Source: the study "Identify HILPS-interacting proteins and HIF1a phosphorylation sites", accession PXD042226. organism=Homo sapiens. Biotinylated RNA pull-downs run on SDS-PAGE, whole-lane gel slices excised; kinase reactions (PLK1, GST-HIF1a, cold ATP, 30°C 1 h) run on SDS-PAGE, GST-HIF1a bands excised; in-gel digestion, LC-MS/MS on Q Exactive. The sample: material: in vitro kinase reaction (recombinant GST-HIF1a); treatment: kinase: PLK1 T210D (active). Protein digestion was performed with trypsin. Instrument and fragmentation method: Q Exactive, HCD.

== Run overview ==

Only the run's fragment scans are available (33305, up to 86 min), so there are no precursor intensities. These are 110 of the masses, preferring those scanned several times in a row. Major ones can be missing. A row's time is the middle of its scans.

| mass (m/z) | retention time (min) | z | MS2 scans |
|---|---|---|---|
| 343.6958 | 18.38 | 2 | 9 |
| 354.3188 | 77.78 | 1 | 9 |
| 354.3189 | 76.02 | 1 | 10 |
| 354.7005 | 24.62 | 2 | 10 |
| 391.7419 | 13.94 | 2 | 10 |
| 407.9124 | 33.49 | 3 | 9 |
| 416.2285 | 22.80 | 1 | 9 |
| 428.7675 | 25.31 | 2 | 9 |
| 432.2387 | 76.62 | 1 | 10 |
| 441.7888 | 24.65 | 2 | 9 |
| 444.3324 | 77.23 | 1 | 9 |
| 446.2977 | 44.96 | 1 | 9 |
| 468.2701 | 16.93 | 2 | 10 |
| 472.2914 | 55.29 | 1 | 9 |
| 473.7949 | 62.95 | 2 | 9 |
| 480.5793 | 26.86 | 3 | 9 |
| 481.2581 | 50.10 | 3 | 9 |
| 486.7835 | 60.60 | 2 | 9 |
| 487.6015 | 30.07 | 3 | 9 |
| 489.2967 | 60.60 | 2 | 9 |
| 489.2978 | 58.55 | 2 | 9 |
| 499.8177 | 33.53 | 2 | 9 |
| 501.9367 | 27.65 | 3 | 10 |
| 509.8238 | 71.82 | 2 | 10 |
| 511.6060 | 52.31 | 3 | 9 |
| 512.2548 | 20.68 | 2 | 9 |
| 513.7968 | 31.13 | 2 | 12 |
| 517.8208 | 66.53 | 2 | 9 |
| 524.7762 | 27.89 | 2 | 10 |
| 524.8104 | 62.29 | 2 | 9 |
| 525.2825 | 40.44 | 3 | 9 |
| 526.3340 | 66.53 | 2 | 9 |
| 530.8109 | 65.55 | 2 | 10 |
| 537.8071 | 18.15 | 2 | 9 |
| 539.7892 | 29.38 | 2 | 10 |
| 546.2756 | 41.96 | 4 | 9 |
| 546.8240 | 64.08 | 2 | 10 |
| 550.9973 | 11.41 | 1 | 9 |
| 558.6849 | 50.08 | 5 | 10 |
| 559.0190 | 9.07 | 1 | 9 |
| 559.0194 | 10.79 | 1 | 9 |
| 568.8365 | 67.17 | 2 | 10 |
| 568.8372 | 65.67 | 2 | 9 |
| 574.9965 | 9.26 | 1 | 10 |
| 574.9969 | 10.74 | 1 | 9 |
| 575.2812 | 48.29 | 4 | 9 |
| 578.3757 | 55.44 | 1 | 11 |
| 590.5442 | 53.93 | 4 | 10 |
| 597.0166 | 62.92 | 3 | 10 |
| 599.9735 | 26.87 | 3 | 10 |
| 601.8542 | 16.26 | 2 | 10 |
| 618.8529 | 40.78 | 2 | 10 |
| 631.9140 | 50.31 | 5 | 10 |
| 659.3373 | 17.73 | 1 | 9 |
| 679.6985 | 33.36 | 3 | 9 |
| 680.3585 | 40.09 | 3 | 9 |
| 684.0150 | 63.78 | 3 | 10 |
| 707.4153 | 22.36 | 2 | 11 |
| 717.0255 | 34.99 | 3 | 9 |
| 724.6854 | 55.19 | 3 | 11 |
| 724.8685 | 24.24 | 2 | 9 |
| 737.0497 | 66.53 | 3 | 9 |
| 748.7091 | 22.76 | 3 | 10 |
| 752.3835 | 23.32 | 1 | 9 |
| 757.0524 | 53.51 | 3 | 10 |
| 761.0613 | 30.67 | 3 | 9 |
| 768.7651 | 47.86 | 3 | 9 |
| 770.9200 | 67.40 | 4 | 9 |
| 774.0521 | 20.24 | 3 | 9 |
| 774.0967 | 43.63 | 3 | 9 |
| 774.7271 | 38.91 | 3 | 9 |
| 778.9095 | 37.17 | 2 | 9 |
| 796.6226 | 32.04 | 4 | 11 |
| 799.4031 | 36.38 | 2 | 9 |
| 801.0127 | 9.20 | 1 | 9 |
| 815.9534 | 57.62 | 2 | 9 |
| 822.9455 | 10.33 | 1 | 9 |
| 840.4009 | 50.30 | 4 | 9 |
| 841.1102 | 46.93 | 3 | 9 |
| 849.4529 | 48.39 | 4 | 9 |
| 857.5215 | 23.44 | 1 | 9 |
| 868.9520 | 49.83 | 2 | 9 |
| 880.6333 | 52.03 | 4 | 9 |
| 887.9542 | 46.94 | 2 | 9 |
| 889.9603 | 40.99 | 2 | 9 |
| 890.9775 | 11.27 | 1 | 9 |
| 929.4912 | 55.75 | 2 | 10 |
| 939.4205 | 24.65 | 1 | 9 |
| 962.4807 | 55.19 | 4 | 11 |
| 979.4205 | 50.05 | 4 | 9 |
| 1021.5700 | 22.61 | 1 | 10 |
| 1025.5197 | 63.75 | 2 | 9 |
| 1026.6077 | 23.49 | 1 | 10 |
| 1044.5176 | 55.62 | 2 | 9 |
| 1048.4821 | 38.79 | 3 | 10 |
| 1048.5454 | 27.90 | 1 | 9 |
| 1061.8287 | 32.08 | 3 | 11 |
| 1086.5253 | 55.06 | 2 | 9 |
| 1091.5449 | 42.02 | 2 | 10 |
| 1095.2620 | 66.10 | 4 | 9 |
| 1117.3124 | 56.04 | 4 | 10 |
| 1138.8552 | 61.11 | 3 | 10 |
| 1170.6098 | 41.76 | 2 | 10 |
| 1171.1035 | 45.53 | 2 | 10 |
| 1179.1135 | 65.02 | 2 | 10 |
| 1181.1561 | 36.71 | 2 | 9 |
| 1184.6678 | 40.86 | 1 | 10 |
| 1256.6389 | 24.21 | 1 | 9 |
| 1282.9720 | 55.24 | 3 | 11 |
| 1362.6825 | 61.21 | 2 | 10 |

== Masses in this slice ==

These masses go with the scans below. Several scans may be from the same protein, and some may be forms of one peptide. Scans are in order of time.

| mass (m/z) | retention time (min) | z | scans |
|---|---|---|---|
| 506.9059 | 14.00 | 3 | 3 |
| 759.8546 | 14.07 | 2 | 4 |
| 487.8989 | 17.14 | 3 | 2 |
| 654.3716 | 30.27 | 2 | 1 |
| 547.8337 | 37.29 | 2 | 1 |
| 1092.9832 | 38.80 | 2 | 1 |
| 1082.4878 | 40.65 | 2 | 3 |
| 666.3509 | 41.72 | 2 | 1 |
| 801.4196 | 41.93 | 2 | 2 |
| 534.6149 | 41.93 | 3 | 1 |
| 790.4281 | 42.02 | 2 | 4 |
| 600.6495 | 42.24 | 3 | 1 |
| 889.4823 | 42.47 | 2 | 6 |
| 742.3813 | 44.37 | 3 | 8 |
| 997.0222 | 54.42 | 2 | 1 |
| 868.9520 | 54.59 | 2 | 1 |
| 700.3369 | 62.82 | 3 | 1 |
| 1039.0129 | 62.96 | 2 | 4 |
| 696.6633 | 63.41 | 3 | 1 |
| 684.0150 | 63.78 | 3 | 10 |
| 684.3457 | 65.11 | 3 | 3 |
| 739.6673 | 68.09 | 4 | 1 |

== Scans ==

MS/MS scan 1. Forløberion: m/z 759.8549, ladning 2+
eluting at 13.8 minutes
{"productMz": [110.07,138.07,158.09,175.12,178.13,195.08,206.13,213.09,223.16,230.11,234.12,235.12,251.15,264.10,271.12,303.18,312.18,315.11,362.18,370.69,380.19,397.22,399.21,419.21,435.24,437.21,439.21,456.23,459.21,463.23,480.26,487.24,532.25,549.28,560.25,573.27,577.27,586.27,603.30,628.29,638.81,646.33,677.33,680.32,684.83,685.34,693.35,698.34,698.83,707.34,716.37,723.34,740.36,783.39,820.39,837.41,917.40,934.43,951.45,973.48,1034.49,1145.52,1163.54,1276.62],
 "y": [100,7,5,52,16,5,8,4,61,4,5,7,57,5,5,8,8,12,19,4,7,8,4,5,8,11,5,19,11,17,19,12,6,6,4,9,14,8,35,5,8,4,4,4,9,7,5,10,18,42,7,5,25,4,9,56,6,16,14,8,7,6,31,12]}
Proposed peptide: HLEM[Carbamidomethyl]NPHFGSHR (confidence 70%); else other (confidence 30%)
Marked peaks: 175.12 (y(1)) | 312.18 (y(2)) | 399.21 (y(3)) | 456.23 (y(4)) | 603.30 (y(5)) | 740.36 (y(6)) | 370.69 (y(6)^2+) | 837.41 (y(7)) | 419.21 (y(7)^2+) | 951.45 (y(8)) | 251.15 (b(2)) | 380.19 (b(3)) | 158.09 (y(1)-17) | 439.21 (y(4)-17) | 586.27 (y(5)-17) | 723.34 (y(6)-17) | 820.39 (y(7)-17) | 934.43 (y(8)-17) | 362.18 (b(3)-18) | 223.16 (a(2)) | 235.12 (int PH) | 110.07 (H immonium)

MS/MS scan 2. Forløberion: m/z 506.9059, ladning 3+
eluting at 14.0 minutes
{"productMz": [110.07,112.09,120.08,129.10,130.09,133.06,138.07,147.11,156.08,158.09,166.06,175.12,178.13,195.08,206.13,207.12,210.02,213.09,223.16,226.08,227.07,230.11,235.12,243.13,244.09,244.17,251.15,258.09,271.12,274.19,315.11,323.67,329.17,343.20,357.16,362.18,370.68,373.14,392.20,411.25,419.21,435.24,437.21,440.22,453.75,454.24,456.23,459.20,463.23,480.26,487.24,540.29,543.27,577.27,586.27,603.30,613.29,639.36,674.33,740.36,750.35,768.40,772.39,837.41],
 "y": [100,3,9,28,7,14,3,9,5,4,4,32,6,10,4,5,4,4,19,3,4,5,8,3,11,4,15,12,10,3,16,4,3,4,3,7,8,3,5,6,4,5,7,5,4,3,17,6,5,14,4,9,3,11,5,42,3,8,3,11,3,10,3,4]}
Proposed peptide: HLE[Carbamidomethyl]MNPHFGSHR (confidence 50%); else HLEM[Carbamidomethyl]NPHFGSHR (confidence 20%); else other (confidence 30%)
Localization is not certain.
Marked peaks under the best match: 175.12 (y(1)) | 456.23 (y(4)) | 603.30 (y(5)) | 740.36 (y(6)) | 370.68 (y(6)^2+) | 837.41 (y(7)) | 419.21 (y(7)^2+) | 251.15 (b(2)) | 437.21 (b(3)) | 158.09 (y(1)-17) | 586.27 (y(5)-17) | 223.16 (a(2)) | 207.12 (int PH-28) | 235.12 (int PH) | 110.07 (H immonium) | 112.09 (R-17 immonium) | 120.08 (F immonium)

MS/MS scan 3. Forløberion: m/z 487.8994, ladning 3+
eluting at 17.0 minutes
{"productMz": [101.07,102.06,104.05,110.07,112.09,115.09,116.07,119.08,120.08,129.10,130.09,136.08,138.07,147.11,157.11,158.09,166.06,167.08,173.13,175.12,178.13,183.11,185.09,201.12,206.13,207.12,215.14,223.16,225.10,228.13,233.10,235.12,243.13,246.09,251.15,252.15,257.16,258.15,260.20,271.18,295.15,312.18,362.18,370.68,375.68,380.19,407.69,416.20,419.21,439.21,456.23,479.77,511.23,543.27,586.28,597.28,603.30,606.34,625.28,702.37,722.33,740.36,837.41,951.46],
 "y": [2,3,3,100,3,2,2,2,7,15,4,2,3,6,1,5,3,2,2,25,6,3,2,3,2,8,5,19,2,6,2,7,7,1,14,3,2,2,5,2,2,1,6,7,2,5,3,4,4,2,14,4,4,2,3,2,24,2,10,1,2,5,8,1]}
Proposed peptide: HLEMNPHFGSHR (confidence 99%)
Marked peaks: 175.12 (y(1)) | 312.18 (y(2)) | 456.23 (y(4)) | 603.30 (y(5)) | 740.36 (y(6)) | 370.68 (y(6)^2+) | 837.41 (y(7)) | 419.21 (y(7)^2+) | 951.46 (y(8)) | 251.15 (b(2)) | 380.19 (b(3)) | 511.23 (b(4)) | 625.28 (b(5)) | 722.33 (b(6)) | 157.11 (y(1)-18) | 158.09 (y(1)-17) | 295.15 (y(2)-17) | 439.21 (y(4)-17) | 586.28 (y(5)-17) | 362.18 (b(3)-18) | 223.16 (a(2)) | 597.28 (a(5)) | 207.12 (int PH-28) | 215.14 (int LE-28) | 225.10 (int SH) | 235.12 (int PH) | 243.13 (int LE) | 102.06 (E immonium) | 104.05 (M immonium) | 110.07 (H immonium) | 112.09 (R-17 immonium) | 120.08 (F immonium)

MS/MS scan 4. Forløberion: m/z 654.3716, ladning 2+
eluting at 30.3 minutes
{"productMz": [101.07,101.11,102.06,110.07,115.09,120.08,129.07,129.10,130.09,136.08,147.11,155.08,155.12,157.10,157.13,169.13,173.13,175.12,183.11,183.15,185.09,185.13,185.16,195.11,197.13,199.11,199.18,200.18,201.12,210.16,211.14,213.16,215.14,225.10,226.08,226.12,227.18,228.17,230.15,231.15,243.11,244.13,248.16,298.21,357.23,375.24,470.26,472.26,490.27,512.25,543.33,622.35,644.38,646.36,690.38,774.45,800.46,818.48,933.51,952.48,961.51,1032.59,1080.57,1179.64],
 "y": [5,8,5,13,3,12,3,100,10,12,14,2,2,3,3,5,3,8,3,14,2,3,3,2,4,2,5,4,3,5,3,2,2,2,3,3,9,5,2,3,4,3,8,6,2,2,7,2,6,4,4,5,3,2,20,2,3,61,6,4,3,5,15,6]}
Proposed peptide: not identified

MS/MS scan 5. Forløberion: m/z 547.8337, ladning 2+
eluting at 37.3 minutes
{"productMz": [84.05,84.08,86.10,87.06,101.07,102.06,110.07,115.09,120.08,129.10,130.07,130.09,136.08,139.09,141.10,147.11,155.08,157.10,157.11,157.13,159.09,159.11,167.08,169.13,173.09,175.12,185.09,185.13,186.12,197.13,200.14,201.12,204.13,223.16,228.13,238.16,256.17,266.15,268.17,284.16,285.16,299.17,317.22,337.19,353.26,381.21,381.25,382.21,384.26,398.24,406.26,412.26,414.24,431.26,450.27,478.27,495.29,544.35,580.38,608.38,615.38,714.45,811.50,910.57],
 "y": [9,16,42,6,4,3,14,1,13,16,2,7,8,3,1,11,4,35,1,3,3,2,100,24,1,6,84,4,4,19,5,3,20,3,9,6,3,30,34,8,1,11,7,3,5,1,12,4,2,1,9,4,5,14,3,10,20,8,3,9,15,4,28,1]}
Proposed peptide: PSVPVALNIGK (confidence 99%)
Marked peaks: 147.11 (y(1)) | 204.13 (y(2)) | 317.22 (y(3)) | 431.26 (y(4)) | 544.35 (y(5)) | 615.38 (y(6)) | 714.45 (y(7)) | 811.50 (y(8)) | 406.26 (y(8)^2+) | 910.57 (y(9)) | 185.09 (b(2)) | 284.16 (b(3)) | 381.21 (b(4)) | 129.10 (y(1)-18) | 130.09 (y(1)-17) | 186.12 (y(2)-18) | 414.24 (y(4)-17) | 167.08 (b(2)-18) | 266.15 (b(3)-18) | 157.10 (a(2)) | 256.17 (a(3)) | 157.13 (int AL-28) | 169.13 (int VP-28) | 185.13 (int AL) | 197.13 (int VP) | 200.14 (int LN-28) | 228.13 (int LN) | 268.17 (int PVA) | 285.16 (int NIG) | 299.17 (int ALN) | 381.25 (int PVAL) | 398.24 (int VALN) | 412.26 (int ALNI) | 495.29 (int PVALN) | 608.38 (int PVALNI) | 84.08 (K-17 immonium) | 86.10 (L/I immonium) | 87.06 (N immonium)

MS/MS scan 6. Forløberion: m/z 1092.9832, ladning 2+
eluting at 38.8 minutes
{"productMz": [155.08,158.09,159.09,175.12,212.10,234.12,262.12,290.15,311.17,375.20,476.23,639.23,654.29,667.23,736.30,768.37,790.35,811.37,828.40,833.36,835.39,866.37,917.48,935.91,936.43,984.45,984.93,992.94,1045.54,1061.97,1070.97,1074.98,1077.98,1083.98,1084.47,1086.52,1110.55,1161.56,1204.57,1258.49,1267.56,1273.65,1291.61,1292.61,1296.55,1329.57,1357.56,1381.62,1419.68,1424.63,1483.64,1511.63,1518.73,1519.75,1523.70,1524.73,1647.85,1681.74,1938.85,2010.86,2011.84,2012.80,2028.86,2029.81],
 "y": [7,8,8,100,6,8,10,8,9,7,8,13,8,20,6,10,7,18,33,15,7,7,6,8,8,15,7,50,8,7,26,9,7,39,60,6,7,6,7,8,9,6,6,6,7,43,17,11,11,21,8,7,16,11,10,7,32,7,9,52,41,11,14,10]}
Proposed peptide: AENNSEVGASGYGVPGPTWDR plus a sodium ion in place of a proton (+21.982 Da), site not determined (confidence 90%)
Marked peaks: 175.12 (y(1)) | 290.15 (y(2)) | 476.23 (y(3)) | 828.40 (y(7)) | 1204.57 (y(11)) | 1291.61 (y(12)) | 1419.68 (y(14)) | 1518.73 (y(15)) | 835.39 (y(16)^2+) | 935.91 (y(18)^2+) | 992.94 (y(19)^2+) | 667.23 (b(6)) | 1258.49 (b(13)) | 1357.56 (b(14)) | 1511.63 (b(16)) | 2010.86 (b(20)) | 158.09 (y(1)-17) | 811.37 (y(7)-17) | 639.23 (a(6)) | 1329.57 (a(14)) | 1483.64 (a(16)) | 1083.98 (precursor-18^2+) | 1084.47 (precursor-17^2+) | 155.08 (int PG) | 311.17 (int GVPG) | 654.29 (int PGPTWD) | 159.09 (W immonium) | 1292.61 (y(12) isotope)

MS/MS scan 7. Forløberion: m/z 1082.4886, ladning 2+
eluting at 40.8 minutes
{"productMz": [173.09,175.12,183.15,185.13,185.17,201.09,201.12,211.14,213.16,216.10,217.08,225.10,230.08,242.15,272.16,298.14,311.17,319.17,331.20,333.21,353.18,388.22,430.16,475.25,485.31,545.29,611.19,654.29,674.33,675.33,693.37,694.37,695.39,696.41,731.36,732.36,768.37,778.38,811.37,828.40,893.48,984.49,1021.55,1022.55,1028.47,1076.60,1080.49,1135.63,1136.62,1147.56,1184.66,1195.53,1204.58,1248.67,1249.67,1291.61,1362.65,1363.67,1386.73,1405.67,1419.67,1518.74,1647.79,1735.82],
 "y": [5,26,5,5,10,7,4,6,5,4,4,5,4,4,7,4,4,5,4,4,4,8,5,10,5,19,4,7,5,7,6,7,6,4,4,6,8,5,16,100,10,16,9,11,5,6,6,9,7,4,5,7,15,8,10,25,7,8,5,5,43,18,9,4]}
Compared with scan 6, the neutral mass is about 20.99 Da lighter. The peaks in common include scan 6's y(1), y(7), y(11), y(12), y(14) and y(15).
Proposed peptide: AENN[Deamidated]SEVGASGYGVPGPTWDR (confidence 50%); else AEN[Deamidated]NSEVGASGYGVPGPTWDR (confidence 45%)
Localization is not certain.
Marked peaks under the best match: 175.12 (y(1)) | 674.33 (y(5)) | 828.40 (y(7)) | 984.49 (y(9)) | 1147.56 (y(10)) | 1204.58 (y(11)) | 1291.61 (y(12)) | 1362.65 (y(13)) | 1419.67 (y(14)) | 1518.74 (y(15)) | 1647.79 (y(16)) | 201.09 (b(2)) | 430.16 (b(4)) | 811.37 (y(7)-17) | 173.09 (a(2)) | 216.10 (int GAS) | 217.08 (int SE) | 230.08 (int NN[Deamidated]) | 311.17 (int GVPG) | 353.18 (int PGPT) | 654.29 (int PGPTWD)

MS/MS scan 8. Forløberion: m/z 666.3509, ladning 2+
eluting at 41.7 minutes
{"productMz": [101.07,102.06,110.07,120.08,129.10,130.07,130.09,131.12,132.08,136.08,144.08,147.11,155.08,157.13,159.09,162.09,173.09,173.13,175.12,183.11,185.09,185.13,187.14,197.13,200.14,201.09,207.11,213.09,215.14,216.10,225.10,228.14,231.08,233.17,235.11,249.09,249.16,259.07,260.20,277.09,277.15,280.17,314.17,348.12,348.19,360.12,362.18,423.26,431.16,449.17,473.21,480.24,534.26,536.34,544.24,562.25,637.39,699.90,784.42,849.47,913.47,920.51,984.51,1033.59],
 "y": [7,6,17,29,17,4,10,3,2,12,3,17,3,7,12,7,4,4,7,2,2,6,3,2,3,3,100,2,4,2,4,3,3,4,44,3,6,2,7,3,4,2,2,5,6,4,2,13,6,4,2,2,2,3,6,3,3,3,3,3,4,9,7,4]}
Proposed peptide: SFIAEM[Oxidation]TIYIK (confidence 99%)
Marked peaks: 147.11 (y(1)) | 260.20 (y(2)) | 423.26 (y(3)) | 536.34 (y(4)) | 637.39 (y(5)) | 784.42 (y(6)) | 913.47 (y(7)) | 984.51 (y(8)) | 235.11 (b(2)) | 348.19 (b(3)) | 129.10 (y(1)-18) | 130.09 (y(1)-17) | 849.47 (y(7)-64) | 920.51 (y(8)-64) | 1033.59 (y(9)-64) | 207.11 (a(2)) | 157.13 (int IA-28) | 173.09 (int AE-28) | 185.13 (int IA) | 187.14 (int TI-28) | 197.13 (int TI-18) | 201.09 (int AE) | 215.14 (int TI) | 231.08 (int M[Oxidation]T-18) | 249.09 (int M[Oxidation]T) | 249.16 (int IY-28) | 259.07 (int EM[Oxidation]-18) | 277.09 (int EM[Oxidation]) | 277.15 (int IY) | 314.17 (int IAE) | 348.12 (int AEM[Oxidation]) | 362.18 (int M[Oxidation]TI) | 449.17 (int AEM[Oxidation]T) | 102.06 (E immonium) | 120.08 (F immonium) | 136.08 (Y immonium)

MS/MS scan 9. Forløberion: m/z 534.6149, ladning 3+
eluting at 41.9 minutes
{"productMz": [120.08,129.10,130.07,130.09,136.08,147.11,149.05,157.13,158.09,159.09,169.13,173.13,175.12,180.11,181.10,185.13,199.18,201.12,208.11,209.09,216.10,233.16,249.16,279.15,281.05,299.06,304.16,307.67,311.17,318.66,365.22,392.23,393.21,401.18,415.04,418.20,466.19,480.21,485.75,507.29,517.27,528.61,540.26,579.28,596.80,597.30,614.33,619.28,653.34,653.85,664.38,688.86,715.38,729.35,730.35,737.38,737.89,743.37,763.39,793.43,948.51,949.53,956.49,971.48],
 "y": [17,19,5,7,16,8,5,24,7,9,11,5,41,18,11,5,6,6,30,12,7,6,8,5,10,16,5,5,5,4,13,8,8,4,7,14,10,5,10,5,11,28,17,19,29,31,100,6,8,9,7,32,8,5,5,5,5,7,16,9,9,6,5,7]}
Proposed peptide: unknown

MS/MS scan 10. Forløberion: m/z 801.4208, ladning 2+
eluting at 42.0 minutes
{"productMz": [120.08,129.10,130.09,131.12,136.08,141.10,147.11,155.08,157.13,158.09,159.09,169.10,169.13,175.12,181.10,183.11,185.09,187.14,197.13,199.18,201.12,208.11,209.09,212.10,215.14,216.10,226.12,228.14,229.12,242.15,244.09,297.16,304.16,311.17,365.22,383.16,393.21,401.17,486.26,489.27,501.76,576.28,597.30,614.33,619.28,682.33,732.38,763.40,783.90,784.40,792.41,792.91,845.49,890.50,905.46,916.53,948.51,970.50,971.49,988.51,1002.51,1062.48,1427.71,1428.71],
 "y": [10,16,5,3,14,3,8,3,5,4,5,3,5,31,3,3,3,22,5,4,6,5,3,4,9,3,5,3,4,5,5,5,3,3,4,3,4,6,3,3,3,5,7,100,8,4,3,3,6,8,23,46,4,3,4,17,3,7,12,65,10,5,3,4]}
Proposed peptide: QPAIISQLDPVNER and a sodium ion in place of a proton (+21.982 Da), position not fixed by the fragments (confidence 30%); else other (confidence 70%)
Marked peaks: 175.12 (y(1)) | 304.16 (y(2)) | 614.33 (y(5)) | 226.12 (b(2)) | 297.16 (b(3)) | 988.51 (b(9)) | 1427.71 (b(13)) | 158.09 (y(1)-17) | 597.30 (y(5)-17) | 1062.48 (y(9)-17) | 208.11 (b(2)-18) | 209.09 (b(2)-17) | 393.21 (b(4)-17) | 970.50 (b(9)-18) | 971.49 (b(9)-17) | 792.41 (precursor-18^2+) | 792.91 (precursor-17^2+) | 141.10 (int PA-28) | 169.10 (int PA) | 169.13 (int PV-28) | 183.11 (int IS-18) | 197.13 (int PV) | 201.12 (int IS) | 216.10 (int SQ) | 242.15 (int QL) | 244.09 (int NE) | 311.17 (int PVN) | 1428.71 (b(13) isotope)

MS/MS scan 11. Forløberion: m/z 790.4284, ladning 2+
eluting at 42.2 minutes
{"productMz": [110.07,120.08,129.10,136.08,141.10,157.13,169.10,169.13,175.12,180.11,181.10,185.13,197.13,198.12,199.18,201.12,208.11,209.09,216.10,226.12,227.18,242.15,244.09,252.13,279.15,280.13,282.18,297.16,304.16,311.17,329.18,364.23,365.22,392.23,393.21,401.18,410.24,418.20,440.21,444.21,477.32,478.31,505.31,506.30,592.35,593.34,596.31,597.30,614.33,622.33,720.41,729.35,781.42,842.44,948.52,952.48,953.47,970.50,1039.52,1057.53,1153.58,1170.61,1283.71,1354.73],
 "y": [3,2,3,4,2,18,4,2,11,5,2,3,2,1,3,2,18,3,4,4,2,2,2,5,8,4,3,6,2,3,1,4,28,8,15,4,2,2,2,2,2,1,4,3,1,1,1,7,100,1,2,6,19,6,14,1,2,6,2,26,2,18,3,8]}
Proposed peptide: QPAIISQLDPVNER (confidence 99%)
Marked peaks: 175.12 (y(1)) | 304.16 (y(2)) | 418.20 (y(3)) | 614.33 (y(5)) | 729.35 (y(6)) | 842.44 (y(7)) | 970.50 (y(8)) | 1057.53 (y(9)) | 1170.61 (y(10)) | 1283.71 (y(11)) | 1354.73 (y(12)) | 226.12 (b(2)) | 297.16 (b(3)) | 410.24 (b(4)) | 401.18 (y(3)-17) | 596.31 (y(5)-18) | 597.30 (y(5)-17) | 952.48 (y(8)-18) | 953.47 (y(8)-17) | 1039.52 (y(9)-18) | 1153.58 (y(10)-17) | 208.11 (b(2)-18) | 209.09 (b(2)-17) | 279.15 (b(3)-18) | 280.13 (b(3)-17) | 392.23 (b(4)-18) | 393.21 (b(4)-17) | 505.31 (b(5)-18) | 506.30 (b(5)-17) | 592.35 (b(6)-18) | 593.34 (b(6)-17) | 720.41 (b(7)-18) | 948.52 (b(9)-18) | 198.12 (a(2)) | 781.42 (precursor-18^2+) | 141.10 (int PA-28) | 157.13 (int AI-28) | 169.10 (int PA) | 169.13 (int PV-28) | 185.13 (int AI) | 197.13 (int PV) | 199.18 (int II-28) | 201.12 (int IS) | 216.10 (int SQ) | 227.18 (int II) | 242.15 (int QL) | 244.09 (int NE) | 282.18 (int PAI) | 311.17 (int PVN) | 329.18 (int ISQ) | 440.21 (int PVNE) | 444.21 (int SQLD)

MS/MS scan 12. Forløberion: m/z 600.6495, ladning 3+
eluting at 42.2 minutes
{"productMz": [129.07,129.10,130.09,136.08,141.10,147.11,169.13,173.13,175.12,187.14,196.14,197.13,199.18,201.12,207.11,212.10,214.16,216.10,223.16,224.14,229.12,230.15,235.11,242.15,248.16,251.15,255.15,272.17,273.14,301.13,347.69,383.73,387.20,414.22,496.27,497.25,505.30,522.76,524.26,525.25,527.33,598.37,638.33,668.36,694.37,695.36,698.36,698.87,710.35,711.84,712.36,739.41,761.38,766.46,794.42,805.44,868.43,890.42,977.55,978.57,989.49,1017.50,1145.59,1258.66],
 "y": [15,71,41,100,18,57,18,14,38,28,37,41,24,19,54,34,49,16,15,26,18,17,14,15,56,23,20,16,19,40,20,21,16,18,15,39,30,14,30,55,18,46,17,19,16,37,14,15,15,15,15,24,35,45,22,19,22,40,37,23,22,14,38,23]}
Proposed peptide: QLYHLGVVEAYSGLTK plus a sodium ion in place of a proton (+21.982 Da), site not determined (confidence 90%)
Marked peaks: 147.11 (y(1)) | 248.16 (y(2)) | 505.30 (y(5)) | 668.36 (y(6)) | 739.41 (y(7)) | 890.42 (y(8)) | 989.49 (y(9)) | 1145.59 (y(11)) | 1258.66 (y(12)) | 698.36 (y(13)^2+) | 242.15 (b(2)) | 129.10 (y(1)-18) | 130.09 (y(1)-17) | 230.15 (y(2)-18) | 201.12 (y(4)-17^2+) | 224.14 (b(2)-18) | 387.20 (b(3)-18) | 524.26 (b(4)-18) | 525.25 (b(4)-17) | 638.33 (b(5)-17) | 694.37 (b(6)-18) | 695.36 (b(6)-17) | 347.69 (b(6)-18^2+) | 794.42 (b(7)-17) | 522.76 (b(9)-17^2+) | 711.84 (b(13)-17^2+) | 214.16 (a(2)) | 207.11 (int AY-28) | 223.16 (int HL-28) | 235.11 (int AY) | 251.15 (int HL) | 273.14 (int YH-28) | 301.13 (int YH) | 136.08 (Y immonium) | 698.87 (y(13)^2+ isotope)

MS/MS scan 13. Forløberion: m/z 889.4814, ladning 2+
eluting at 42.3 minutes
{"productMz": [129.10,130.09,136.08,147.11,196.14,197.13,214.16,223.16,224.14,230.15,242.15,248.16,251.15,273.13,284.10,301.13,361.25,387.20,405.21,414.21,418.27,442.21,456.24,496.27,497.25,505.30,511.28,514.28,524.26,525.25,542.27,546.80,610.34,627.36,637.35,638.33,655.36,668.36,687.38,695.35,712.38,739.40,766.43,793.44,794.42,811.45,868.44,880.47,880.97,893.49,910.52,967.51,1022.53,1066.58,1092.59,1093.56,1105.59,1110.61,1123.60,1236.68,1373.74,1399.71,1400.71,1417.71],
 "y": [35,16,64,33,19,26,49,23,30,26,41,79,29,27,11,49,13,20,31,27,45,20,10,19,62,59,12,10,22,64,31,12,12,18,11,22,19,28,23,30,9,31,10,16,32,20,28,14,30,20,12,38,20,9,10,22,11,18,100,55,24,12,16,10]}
Relative to scan 12, this peptide measures about 21.98 Da lighter. Recurring here: scan 12's b(2), y(1), y(2), y(5), y(6) and y(7). Moved by the same mass, divided by the ion's charge: scan 12's y(8) to 868.44, y(9) to 967.51, y(11) to 1123.60, y(12) to 1236.68, y(13)^2+ to 687.38.
Proposed peptide: QLYHLGVVEAYSGLTK (confidence 99%)
Marked peaks: 147.11 (y(1)) | 248.16 (y(2)) | 361.25 (y(3)) | 418.27 (y(4)) | 505.30 (y(5)) | 668.36 (y(6)) | 739.40 (y(7)) | 868.44 (y(8)) | 967.51 (y(9)) | 1066.58 (y(10)) | 1123.60 (y(11)) | 1236.68 (y(12)) | 1373.74 (y(13)) | 687.38 (y(13)^2+) | 242.15 (b(2)) | 405.21 (b(3)) | 542.27 (b(4)) | 655.36 (b(5)) | 712.38 (b(6)) | 811.45 (b(7)) | 910.52 (b(8)) | 1417.71 (b(13)) | 129.10 (y(1)-18) | 130.09 (y(1)-17) | 230.15 (y(2)-18) | 1105.59 (y(11)-18) | 610.34 (y(12)-17^2+) | 224.14 (b(2)-18) | 387.20 (b(3)-18) | 524.26 (b(4)-18) | 525.25 (b(4)-17) | 637.35 (b(5)-18) | 638.33 (b(5)-17) | 695.35 (b(6)-17) | 793.44 (b(7)-18) | 794.42 (b(7)-17) | 893.49 (b(8)-17) | 1022.53 (b(9)-17) | 511.28 (b(9)-18^2+) | 1092.59 (b(10)-18) | 1093.56 (b(10)-17) | 546.80 (b(10)-18^2+) | 1399.71 (b(13)-18) | 214.16 (a(2)) | 514.28 (a(4)) | 627.36 (a(5)) | 880.47 (precursor-18^2+) | 880.97 (precursor-17^2+) | 223.16 (int HL-28) | 251.15 (int HL) | 273.13 (int YH-28) | 301.13 (int YH) | 414.21 (int LYH) | 136.08 (Y immonium) | 1400.71 (b(13)-18 isotope)

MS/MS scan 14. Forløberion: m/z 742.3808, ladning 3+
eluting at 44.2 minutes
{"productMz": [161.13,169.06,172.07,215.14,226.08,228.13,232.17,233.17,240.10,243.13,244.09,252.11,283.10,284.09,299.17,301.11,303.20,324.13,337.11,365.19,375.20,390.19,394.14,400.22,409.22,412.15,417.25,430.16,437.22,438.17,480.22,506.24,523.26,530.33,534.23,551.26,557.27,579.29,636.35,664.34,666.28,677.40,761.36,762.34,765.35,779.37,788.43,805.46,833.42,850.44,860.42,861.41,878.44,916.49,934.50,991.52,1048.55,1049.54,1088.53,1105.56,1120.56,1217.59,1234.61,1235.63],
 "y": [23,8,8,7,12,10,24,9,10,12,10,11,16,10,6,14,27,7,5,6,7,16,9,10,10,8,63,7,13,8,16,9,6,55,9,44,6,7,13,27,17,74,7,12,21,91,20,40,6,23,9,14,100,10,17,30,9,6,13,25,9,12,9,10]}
Proposed peptide: no peptide assigned

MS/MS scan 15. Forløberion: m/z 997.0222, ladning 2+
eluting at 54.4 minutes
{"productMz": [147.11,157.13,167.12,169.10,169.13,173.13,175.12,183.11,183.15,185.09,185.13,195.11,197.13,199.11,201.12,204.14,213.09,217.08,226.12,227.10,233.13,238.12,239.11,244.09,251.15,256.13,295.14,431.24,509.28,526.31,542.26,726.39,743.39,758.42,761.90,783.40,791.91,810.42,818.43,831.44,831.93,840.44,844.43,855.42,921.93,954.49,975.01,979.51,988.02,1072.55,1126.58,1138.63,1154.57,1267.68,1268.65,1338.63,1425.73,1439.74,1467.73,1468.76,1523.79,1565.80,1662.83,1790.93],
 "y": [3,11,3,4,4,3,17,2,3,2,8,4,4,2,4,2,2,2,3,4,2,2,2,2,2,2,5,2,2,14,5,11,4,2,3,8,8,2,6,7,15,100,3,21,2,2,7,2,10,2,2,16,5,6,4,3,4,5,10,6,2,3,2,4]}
Proposed peptide: AIEPPPLDAVIEAEHTLR plus a sodium ion in place of a proton (+21.982 Da), site not determined (confidence 90%)
Marked peaks: 175.12 (y(1)) | 526.31 (y(4)) | 726.39 (y(6)) | 743.39 (y(13)^2+) | 791.91 (y(14)^2+) | 840.44 (y(15)^2+) | 185.13 (b(2)) | 855.42 (b(8)) | 1138.63 (b(11)) | 1467.73 (b(14)) | 509.28 (y(4)-17) | 1468.76 (y(13)-17) | 1565.80 (y(14)-17) | 783.40 (y(14)-17^2+) | 831.44 (y(15)-18^2+) | 831.93 (y(15)-17^2+) | 1790.93 (y(16)-18) | 167.12 (b(2)-18) | 844.43 (b(16)-18^2+) | 157.13 (a(2)) | 1439.74 (a(14)) | 988.02 (precursor-18^2+) | 195.11 (int PP) | 199.11 (int EP-28) | 227.10 (int EP) | 239.11 (int HT) | 542.26 (int PPPLD[Cation:Na])

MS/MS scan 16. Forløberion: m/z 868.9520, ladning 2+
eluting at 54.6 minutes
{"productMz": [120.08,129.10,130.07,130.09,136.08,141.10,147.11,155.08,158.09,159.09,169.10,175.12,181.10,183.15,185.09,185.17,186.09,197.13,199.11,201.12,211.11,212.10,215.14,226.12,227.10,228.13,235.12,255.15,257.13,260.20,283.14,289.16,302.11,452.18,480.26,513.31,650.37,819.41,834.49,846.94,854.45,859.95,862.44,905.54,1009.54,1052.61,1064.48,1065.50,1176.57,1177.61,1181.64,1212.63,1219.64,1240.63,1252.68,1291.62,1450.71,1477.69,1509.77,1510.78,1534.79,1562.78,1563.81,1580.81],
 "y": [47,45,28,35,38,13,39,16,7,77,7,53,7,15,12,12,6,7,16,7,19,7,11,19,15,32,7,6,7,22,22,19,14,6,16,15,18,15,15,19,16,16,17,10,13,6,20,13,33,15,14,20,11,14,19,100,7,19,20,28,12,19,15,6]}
Proposed peptide: VQSDGQIVLVDDWIK with a sodium ion in place of a proton (+21.982 Da) (unlocalised) (confidence 90%)
Marked peaks: 147.11 (y(1)) | 260.20 (y(2)) | 1009.54 (y(8)) | 1509.77 (y(13)) | 819.41 (y(14)^2+) | 228.13 (b(2)) | 1291.62 (b(12)) | 1477.69 (b(13)) | 129.10 (y(1)-18) | 130.09 (y(1)-17) | 211.11 (b(2)-17) | 859.95 (precursor-18^2+) | 159.09 (W immonium) | 1510.78 (y(13) isotope)

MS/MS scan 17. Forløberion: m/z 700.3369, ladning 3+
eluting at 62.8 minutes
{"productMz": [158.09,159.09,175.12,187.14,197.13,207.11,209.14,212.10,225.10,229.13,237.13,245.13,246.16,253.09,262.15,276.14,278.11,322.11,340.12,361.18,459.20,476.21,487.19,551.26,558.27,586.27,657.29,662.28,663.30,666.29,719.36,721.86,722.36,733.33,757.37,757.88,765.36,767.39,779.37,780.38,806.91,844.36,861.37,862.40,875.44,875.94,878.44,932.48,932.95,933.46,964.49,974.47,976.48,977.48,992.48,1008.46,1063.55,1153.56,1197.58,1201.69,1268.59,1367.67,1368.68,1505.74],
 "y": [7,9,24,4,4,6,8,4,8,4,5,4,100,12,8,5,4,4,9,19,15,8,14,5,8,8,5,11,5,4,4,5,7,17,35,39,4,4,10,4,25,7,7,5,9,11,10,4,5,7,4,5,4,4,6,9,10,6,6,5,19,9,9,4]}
Proposed peptide: no reliable match

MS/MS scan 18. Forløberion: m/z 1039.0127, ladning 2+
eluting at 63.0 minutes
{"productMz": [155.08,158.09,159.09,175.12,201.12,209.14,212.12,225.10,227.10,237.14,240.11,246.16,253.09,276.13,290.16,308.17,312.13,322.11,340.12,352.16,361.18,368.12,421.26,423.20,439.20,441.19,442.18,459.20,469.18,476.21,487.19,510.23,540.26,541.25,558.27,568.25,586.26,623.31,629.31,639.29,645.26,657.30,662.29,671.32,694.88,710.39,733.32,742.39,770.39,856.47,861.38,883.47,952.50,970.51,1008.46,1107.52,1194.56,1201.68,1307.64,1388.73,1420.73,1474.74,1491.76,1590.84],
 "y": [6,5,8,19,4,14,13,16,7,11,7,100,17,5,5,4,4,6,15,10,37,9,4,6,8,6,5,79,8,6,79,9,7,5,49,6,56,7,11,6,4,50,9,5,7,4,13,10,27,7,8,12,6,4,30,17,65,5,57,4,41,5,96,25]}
Proposed peptide: FSDHVALLSVFQAWDDAR (confidence 99%)
Marked peaks: 175.12 (y(1)) | 246.16 (y(2)) | 361.18 (y(3)) | 476.21 (y(4)) | 662.29 (y(5)) | 733.32 (y(6)) | 861.38 (y(7)) | 1008.46 (y(8)) | 1107.52 (y(9)) | 1194.56 (y(10)) | 1307.64 (y(11)) | 1420.73 (y(12)) | 1491.76 (y(13)) | 1590.84 (y(14)) | 487.19 (b(4)) | 586.26 (b(5)) | 657.30 (b(6)) | 770.39 (b(7)) | 883.47 (b(8)) | 158.09 (y(1)-17) | 645.26 (y(5)-17) | 1474.74 (y(13)-17) | 469.18 (b(4)-18) | 568.25 (b(5)-18) | 639.29 (b(6)-18) | 459.20 (a(4)) | 558.27 (a(5)) | 742.39 (a(7)) | 201.12 (int LS) | 209.14 (int HV-28) | 225.10 (int DH-28) | 237.14 (int HV) | 253.09 (int DH) | 276.13 (int FQ) | 308.17 (int HVA) | 322.11 (int SDH-18) | 340.12 (int SDH) | 352.16 (int DHV) | 421.26 (int HVAL) | 423.20 (int DHVA) | 159.09 (W immonium)

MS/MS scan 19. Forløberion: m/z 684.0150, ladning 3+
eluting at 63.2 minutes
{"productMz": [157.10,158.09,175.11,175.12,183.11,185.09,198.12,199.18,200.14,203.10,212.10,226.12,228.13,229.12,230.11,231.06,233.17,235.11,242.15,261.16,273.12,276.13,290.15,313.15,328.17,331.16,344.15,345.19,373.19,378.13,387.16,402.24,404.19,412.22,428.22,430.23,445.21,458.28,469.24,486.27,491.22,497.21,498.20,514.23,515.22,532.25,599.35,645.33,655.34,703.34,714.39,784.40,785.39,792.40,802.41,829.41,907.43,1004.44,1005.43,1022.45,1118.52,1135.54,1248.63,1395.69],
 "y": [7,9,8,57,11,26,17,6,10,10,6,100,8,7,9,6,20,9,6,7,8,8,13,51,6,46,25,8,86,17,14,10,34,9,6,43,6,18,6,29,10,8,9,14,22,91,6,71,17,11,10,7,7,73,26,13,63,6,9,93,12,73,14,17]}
Proposed peptide: TTQVPQFILDDFIQNDR (confidence 99%)
Marked peaks: 175.12 (y(1)) | 290.15 (y(2)) | 404.19 (y(3)) | 532.25 (y(4)) | 645.33 (y(5)) | 792.40 (y(6)) | 907.43 (y(7)) | 1022.45 (y(8)) | 1135.54 (y(9)) | 1248.63 (y(10)) | 1395.69 (y(11)) | 203.10 (b(2)) | 331.16 (b(3)) | 430.23 (b(4)) | 655.34 (b(6)) | 802.41 (b(7)) | 158.09 (y(1)-17) | 273.12 (y(2)-17) | 387.16 (y(3)-17) | 514.23 (y(4)-18) | 515.22 (y(4)-17) | 445.21 (y(7)-18^2+) | 1004.44 (y(8)-18) | 1005.43 (y(8)-17) | 1118.52 (y(9)-17) | 185.09 (b(2)-18) | 313.15 (b(3)-18) | 412.22 (b(4)-18) | 784.40 (b(7)-18) | 175.11 (a(2)) | 402.24 (a(4)) | 198.12 (int PQ-28) | 200.14 (int QV-28) | 212.10 (int TQ-18) | 226.12 (int PQ) | 228.13 (int QV) | 229.12 (int LD) | 230.11 (int TQ) | 231.06 (int DD) | 233.17 (int FI-28) | 242.15 (int IQ) | 261.16 (int FI) | 276.13 (int QF) | 344.15 (int LDD) | 373.19 (int PQF) | 378.13 (int DDF) | 486.27 (int PQFI) | 491.22 (int LDDF)

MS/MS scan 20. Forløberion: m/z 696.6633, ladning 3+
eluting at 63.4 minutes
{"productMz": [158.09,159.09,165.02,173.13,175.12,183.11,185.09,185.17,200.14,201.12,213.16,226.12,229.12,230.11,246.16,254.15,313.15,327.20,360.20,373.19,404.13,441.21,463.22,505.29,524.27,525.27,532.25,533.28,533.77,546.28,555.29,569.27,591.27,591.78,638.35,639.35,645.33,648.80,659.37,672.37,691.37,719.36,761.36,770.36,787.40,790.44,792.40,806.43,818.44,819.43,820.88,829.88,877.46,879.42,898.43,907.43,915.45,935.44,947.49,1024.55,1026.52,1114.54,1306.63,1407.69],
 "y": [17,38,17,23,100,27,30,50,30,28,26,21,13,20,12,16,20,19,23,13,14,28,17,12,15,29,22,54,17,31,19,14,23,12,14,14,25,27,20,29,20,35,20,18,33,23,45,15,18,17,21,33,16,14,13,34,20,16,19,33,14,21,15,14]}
Proposed peptide: TTQVPQFILDDFIQNDR, carrying a calcium ion in place of two protons (+37.947 Da) at an undetermined site (confidence 40%); else other (confidence 60%)
Marked peaks: 175.12 (y(1)) | 532.25 (y(4)) | 645.33 (y(5)) | 792.40 (y(6)) | 907.43 (y(7)) | 829.88 (y(13)^2+) | 879.42 (y(14)^2+) | 158.09 (y(1)-17) | 820.88 (y(13)-18^2+) | 185.09 (b(2)-18) | 313.15 (b(3)-18) | 373.19 (int PQF)

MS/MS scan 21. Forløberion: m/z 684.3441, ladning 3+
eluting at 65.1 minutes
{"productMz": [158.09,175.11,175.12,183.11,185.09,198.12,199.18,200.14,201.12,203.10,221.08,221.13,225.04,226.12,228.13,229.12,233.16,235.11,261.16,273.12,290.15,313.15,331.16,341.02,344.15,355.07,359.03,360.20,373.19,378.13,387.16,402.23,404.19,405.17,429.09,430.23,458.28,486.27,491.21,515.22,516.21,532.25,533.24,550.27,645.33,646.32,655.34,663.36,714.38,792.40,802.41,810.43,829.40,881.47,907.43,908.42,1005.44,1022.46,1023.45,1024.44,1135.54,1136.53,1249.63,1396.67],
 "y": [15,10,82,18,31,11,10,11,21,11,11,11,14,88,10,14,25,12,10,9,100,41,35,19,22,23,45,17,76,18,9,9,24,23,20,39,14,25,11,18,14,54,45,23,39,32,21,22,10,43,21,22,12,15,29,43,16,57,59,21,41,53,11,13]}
Proposed peptide: TTQVPQFILDDFIQNDR selected as M+1 (confidence 80%); else other (confidence 20%)
Marked peaks: 175.12 (y(1)) | 290.15 (y(2)) | 404.19 (y(3)) | 532.25 (y(4)) | 645.33 (y(5)) | 792.40 (y(6)) | 907.43 (y(7)) | 1022.46 (y(8)) | 1135.54 (y(9)) | 203.10 (b(2)) | 331.16 (b(3)) | 430.23 (b(4)) | 655.34 (b(6)) | 802.41 (b(7)) | 158.09 (y(1)-17) | 273.12 (y(2)-17) | 387.16 (y(3)-17) | 515.22 (y(4)-17) | 185.09 (b(2)-18) | 313.15 (b(3)-18) | 175.11 (a(2)) | 402.23 (a(4)) | 198.12 (int PQ-28) | 200.14 (int QV-28) | 201.12 (int LD-28) | 226.12 (int PQ) | 228.13 (int QV) | 229.12 (int LD) | 233.16 (int FI-28) | 261.16 (int FI) | 344.15 (int LDD) | 373.19 (int PQF) | 378.13 (int DDF) | 486.27 (int PQFI) | 491.21 (int LDDF)

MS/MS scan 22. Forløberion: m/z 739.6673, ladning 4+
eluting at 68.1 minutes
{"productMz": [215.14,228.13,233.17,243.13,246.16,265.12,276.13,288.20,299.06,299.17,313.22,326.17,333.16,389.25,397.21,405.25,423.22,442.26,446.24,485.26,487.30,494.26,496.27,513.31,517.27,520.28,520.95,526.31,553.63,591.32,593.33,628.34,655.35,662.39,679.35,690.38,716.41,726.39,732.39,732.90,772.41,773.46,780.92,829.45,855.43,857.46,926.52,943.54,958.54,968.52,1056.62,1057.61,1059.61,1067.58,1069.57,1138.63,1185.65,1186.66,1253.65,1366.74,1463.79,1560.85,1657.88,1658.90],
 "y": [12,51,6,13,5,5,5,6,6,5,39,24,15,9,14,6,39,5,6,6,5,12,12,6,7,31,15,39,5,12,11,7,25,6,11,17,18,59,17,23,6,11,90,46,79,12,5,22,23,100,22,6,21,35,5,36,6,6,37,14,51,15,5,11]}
Proposed peptide: LGGIGQFLAKAIEPPPLDAVIEAEHTLR (confidence 99%)
Marked peaks: 288.20 (y(2)) | 389.25 (y(3)) | 526.31 (y(4)) | 655.35 (y(5)) | 726.39 (y(6)) | 855.43 (y(7)) | 968.52 (y(8)) | 1067.58 (y(9)) | 1138.63 (y(10)) | 1253.65 (y(11)) | 1366.74 (y(12)) | 1463.79 (y(13)) | 732.39 (y(13)^2+) | 1560.85 (y(14)) | 780.92 (y(14)^2+) | 520.95 (y(14)^3+) | 1657.88 (y(15)) | 829.45 (y(15)^2+) | 228.13 (b(3)) | 1056.62 (b(11)) | 772.41 (y(14)-17^2+) | 215.14 (int TL) | 243.13 (int IE) | 276.13 (int QF) | 299.17 (int IGQ) | 313.22 (int LAK) | 326.17 (int PLD) | 333.16 (int GQF) | 397.21 (int PLDA) | 405.25 (int PPPL) | 423.22 (int PPLD) | 446.24 (int IGQF) | 494.26 (int PPLDA) | 496.27 (int PLDAV) | 520.28 (int PPPLD) | 591.32 (int PPPLDA) | 593.33 (int PPLDAV)

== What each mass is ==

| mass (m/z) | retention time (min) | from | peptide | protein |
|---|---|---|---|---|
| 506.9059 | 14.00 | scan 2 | HLE[Carbamidomethyl]MNPHFGSHR (only a guess) | DHX9, if the peptide is right |
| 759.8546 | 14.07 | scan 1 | HLEM[Carbamidomethyl]NPHFGSHR (uncertain) | DHX9, if the peptide is right |
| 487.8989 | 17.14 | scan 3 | HLEMNPHFGSHR | DHX9 |
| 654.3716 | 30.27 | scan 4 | no label | - |
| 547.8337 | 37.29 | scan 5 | PSVPVALNIGK | DHX9 |
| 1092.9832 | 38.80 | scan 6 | AENNSEVGASGYGVPGPTWDR + a sodium ion in place of a proton (+21.982 Da) (site open) | DHX9 |
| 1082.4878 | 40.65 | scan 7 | AENN[Deamidated]SEVGASGYGVPGPTWDR (site uncertain) | DHX9 |
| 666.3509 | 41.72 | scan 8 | SFIAEM[Oxidation]TIYIK | DHX9 |
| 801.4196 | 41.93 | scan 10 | QPAIISQLDPVNER, carrying a sodium ion in place of a proton (+21.982 Da) at an undetermined site (only a guess) | DHX9, if the peptide is right |
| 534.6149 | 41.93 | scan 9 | no label | - |
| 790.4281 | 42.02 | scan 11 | QPAIISQLDPVNER | DHX9 |
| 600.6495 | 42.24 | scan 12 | QLYHLGVVEAYSGLTK with a sodium ion in place of a proton (+21.982 Da) (unlocalised) | DHX9 |
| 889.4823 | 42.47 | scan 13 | QLYHLGVVEAYSGLTK | DHX9 |
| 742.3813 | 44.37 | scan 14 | no label | - |
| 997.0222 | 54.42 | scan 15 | AIEPPPLDAVIEAEHTLR and a sodium ion in place of a proton (+21.982 Da), position not fixed by the fragments | DHX9 |
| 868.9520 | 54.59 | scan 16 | VQSDGQIVLVDDWIK + a sodium ion in place of a proton (+21.982 Da) (site open) | DHX9 |
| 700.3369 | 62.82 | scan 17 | no label | - |
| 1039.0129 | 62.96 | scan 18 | FSDHVALLSVFQAWDDAR | DHX9 |
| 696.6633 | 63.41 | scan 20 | TTQVPQFILDDFIQNDR with a calcium ion in place of two protons (+37.947 Da); the site is not settled (only a guess) | DHX9, if the peptide is right |
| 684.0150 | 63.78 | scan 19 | TTQVPQFILDDFIQNDR | DHX9 |
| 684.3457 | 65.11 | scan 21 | TTQVPQFILDDFIQNDR selected as M+1 (uncertain) | DHX9, if the peptide is right |
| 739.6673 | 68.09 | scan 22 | LGGIGQFLAKAIEPPPLDAVIEAEHTLR | DHX9 |

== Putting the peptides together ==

- Scans 3, 5, 6, 7, 8, 11, 12, 13, 15, 16, 18, 19 and 22: 11 peptides of ATP-dependent RNA helicase A (DHX9, Q08211). These scans cover residues 121-141, 210-220, 249-264, 304-314, 418-434, 669-680, 810-837, 912-929, 1075-1089 and 1117-1130 of its 1270 residues. Scans 1, 2, 10, 20 and 21 may belong here too.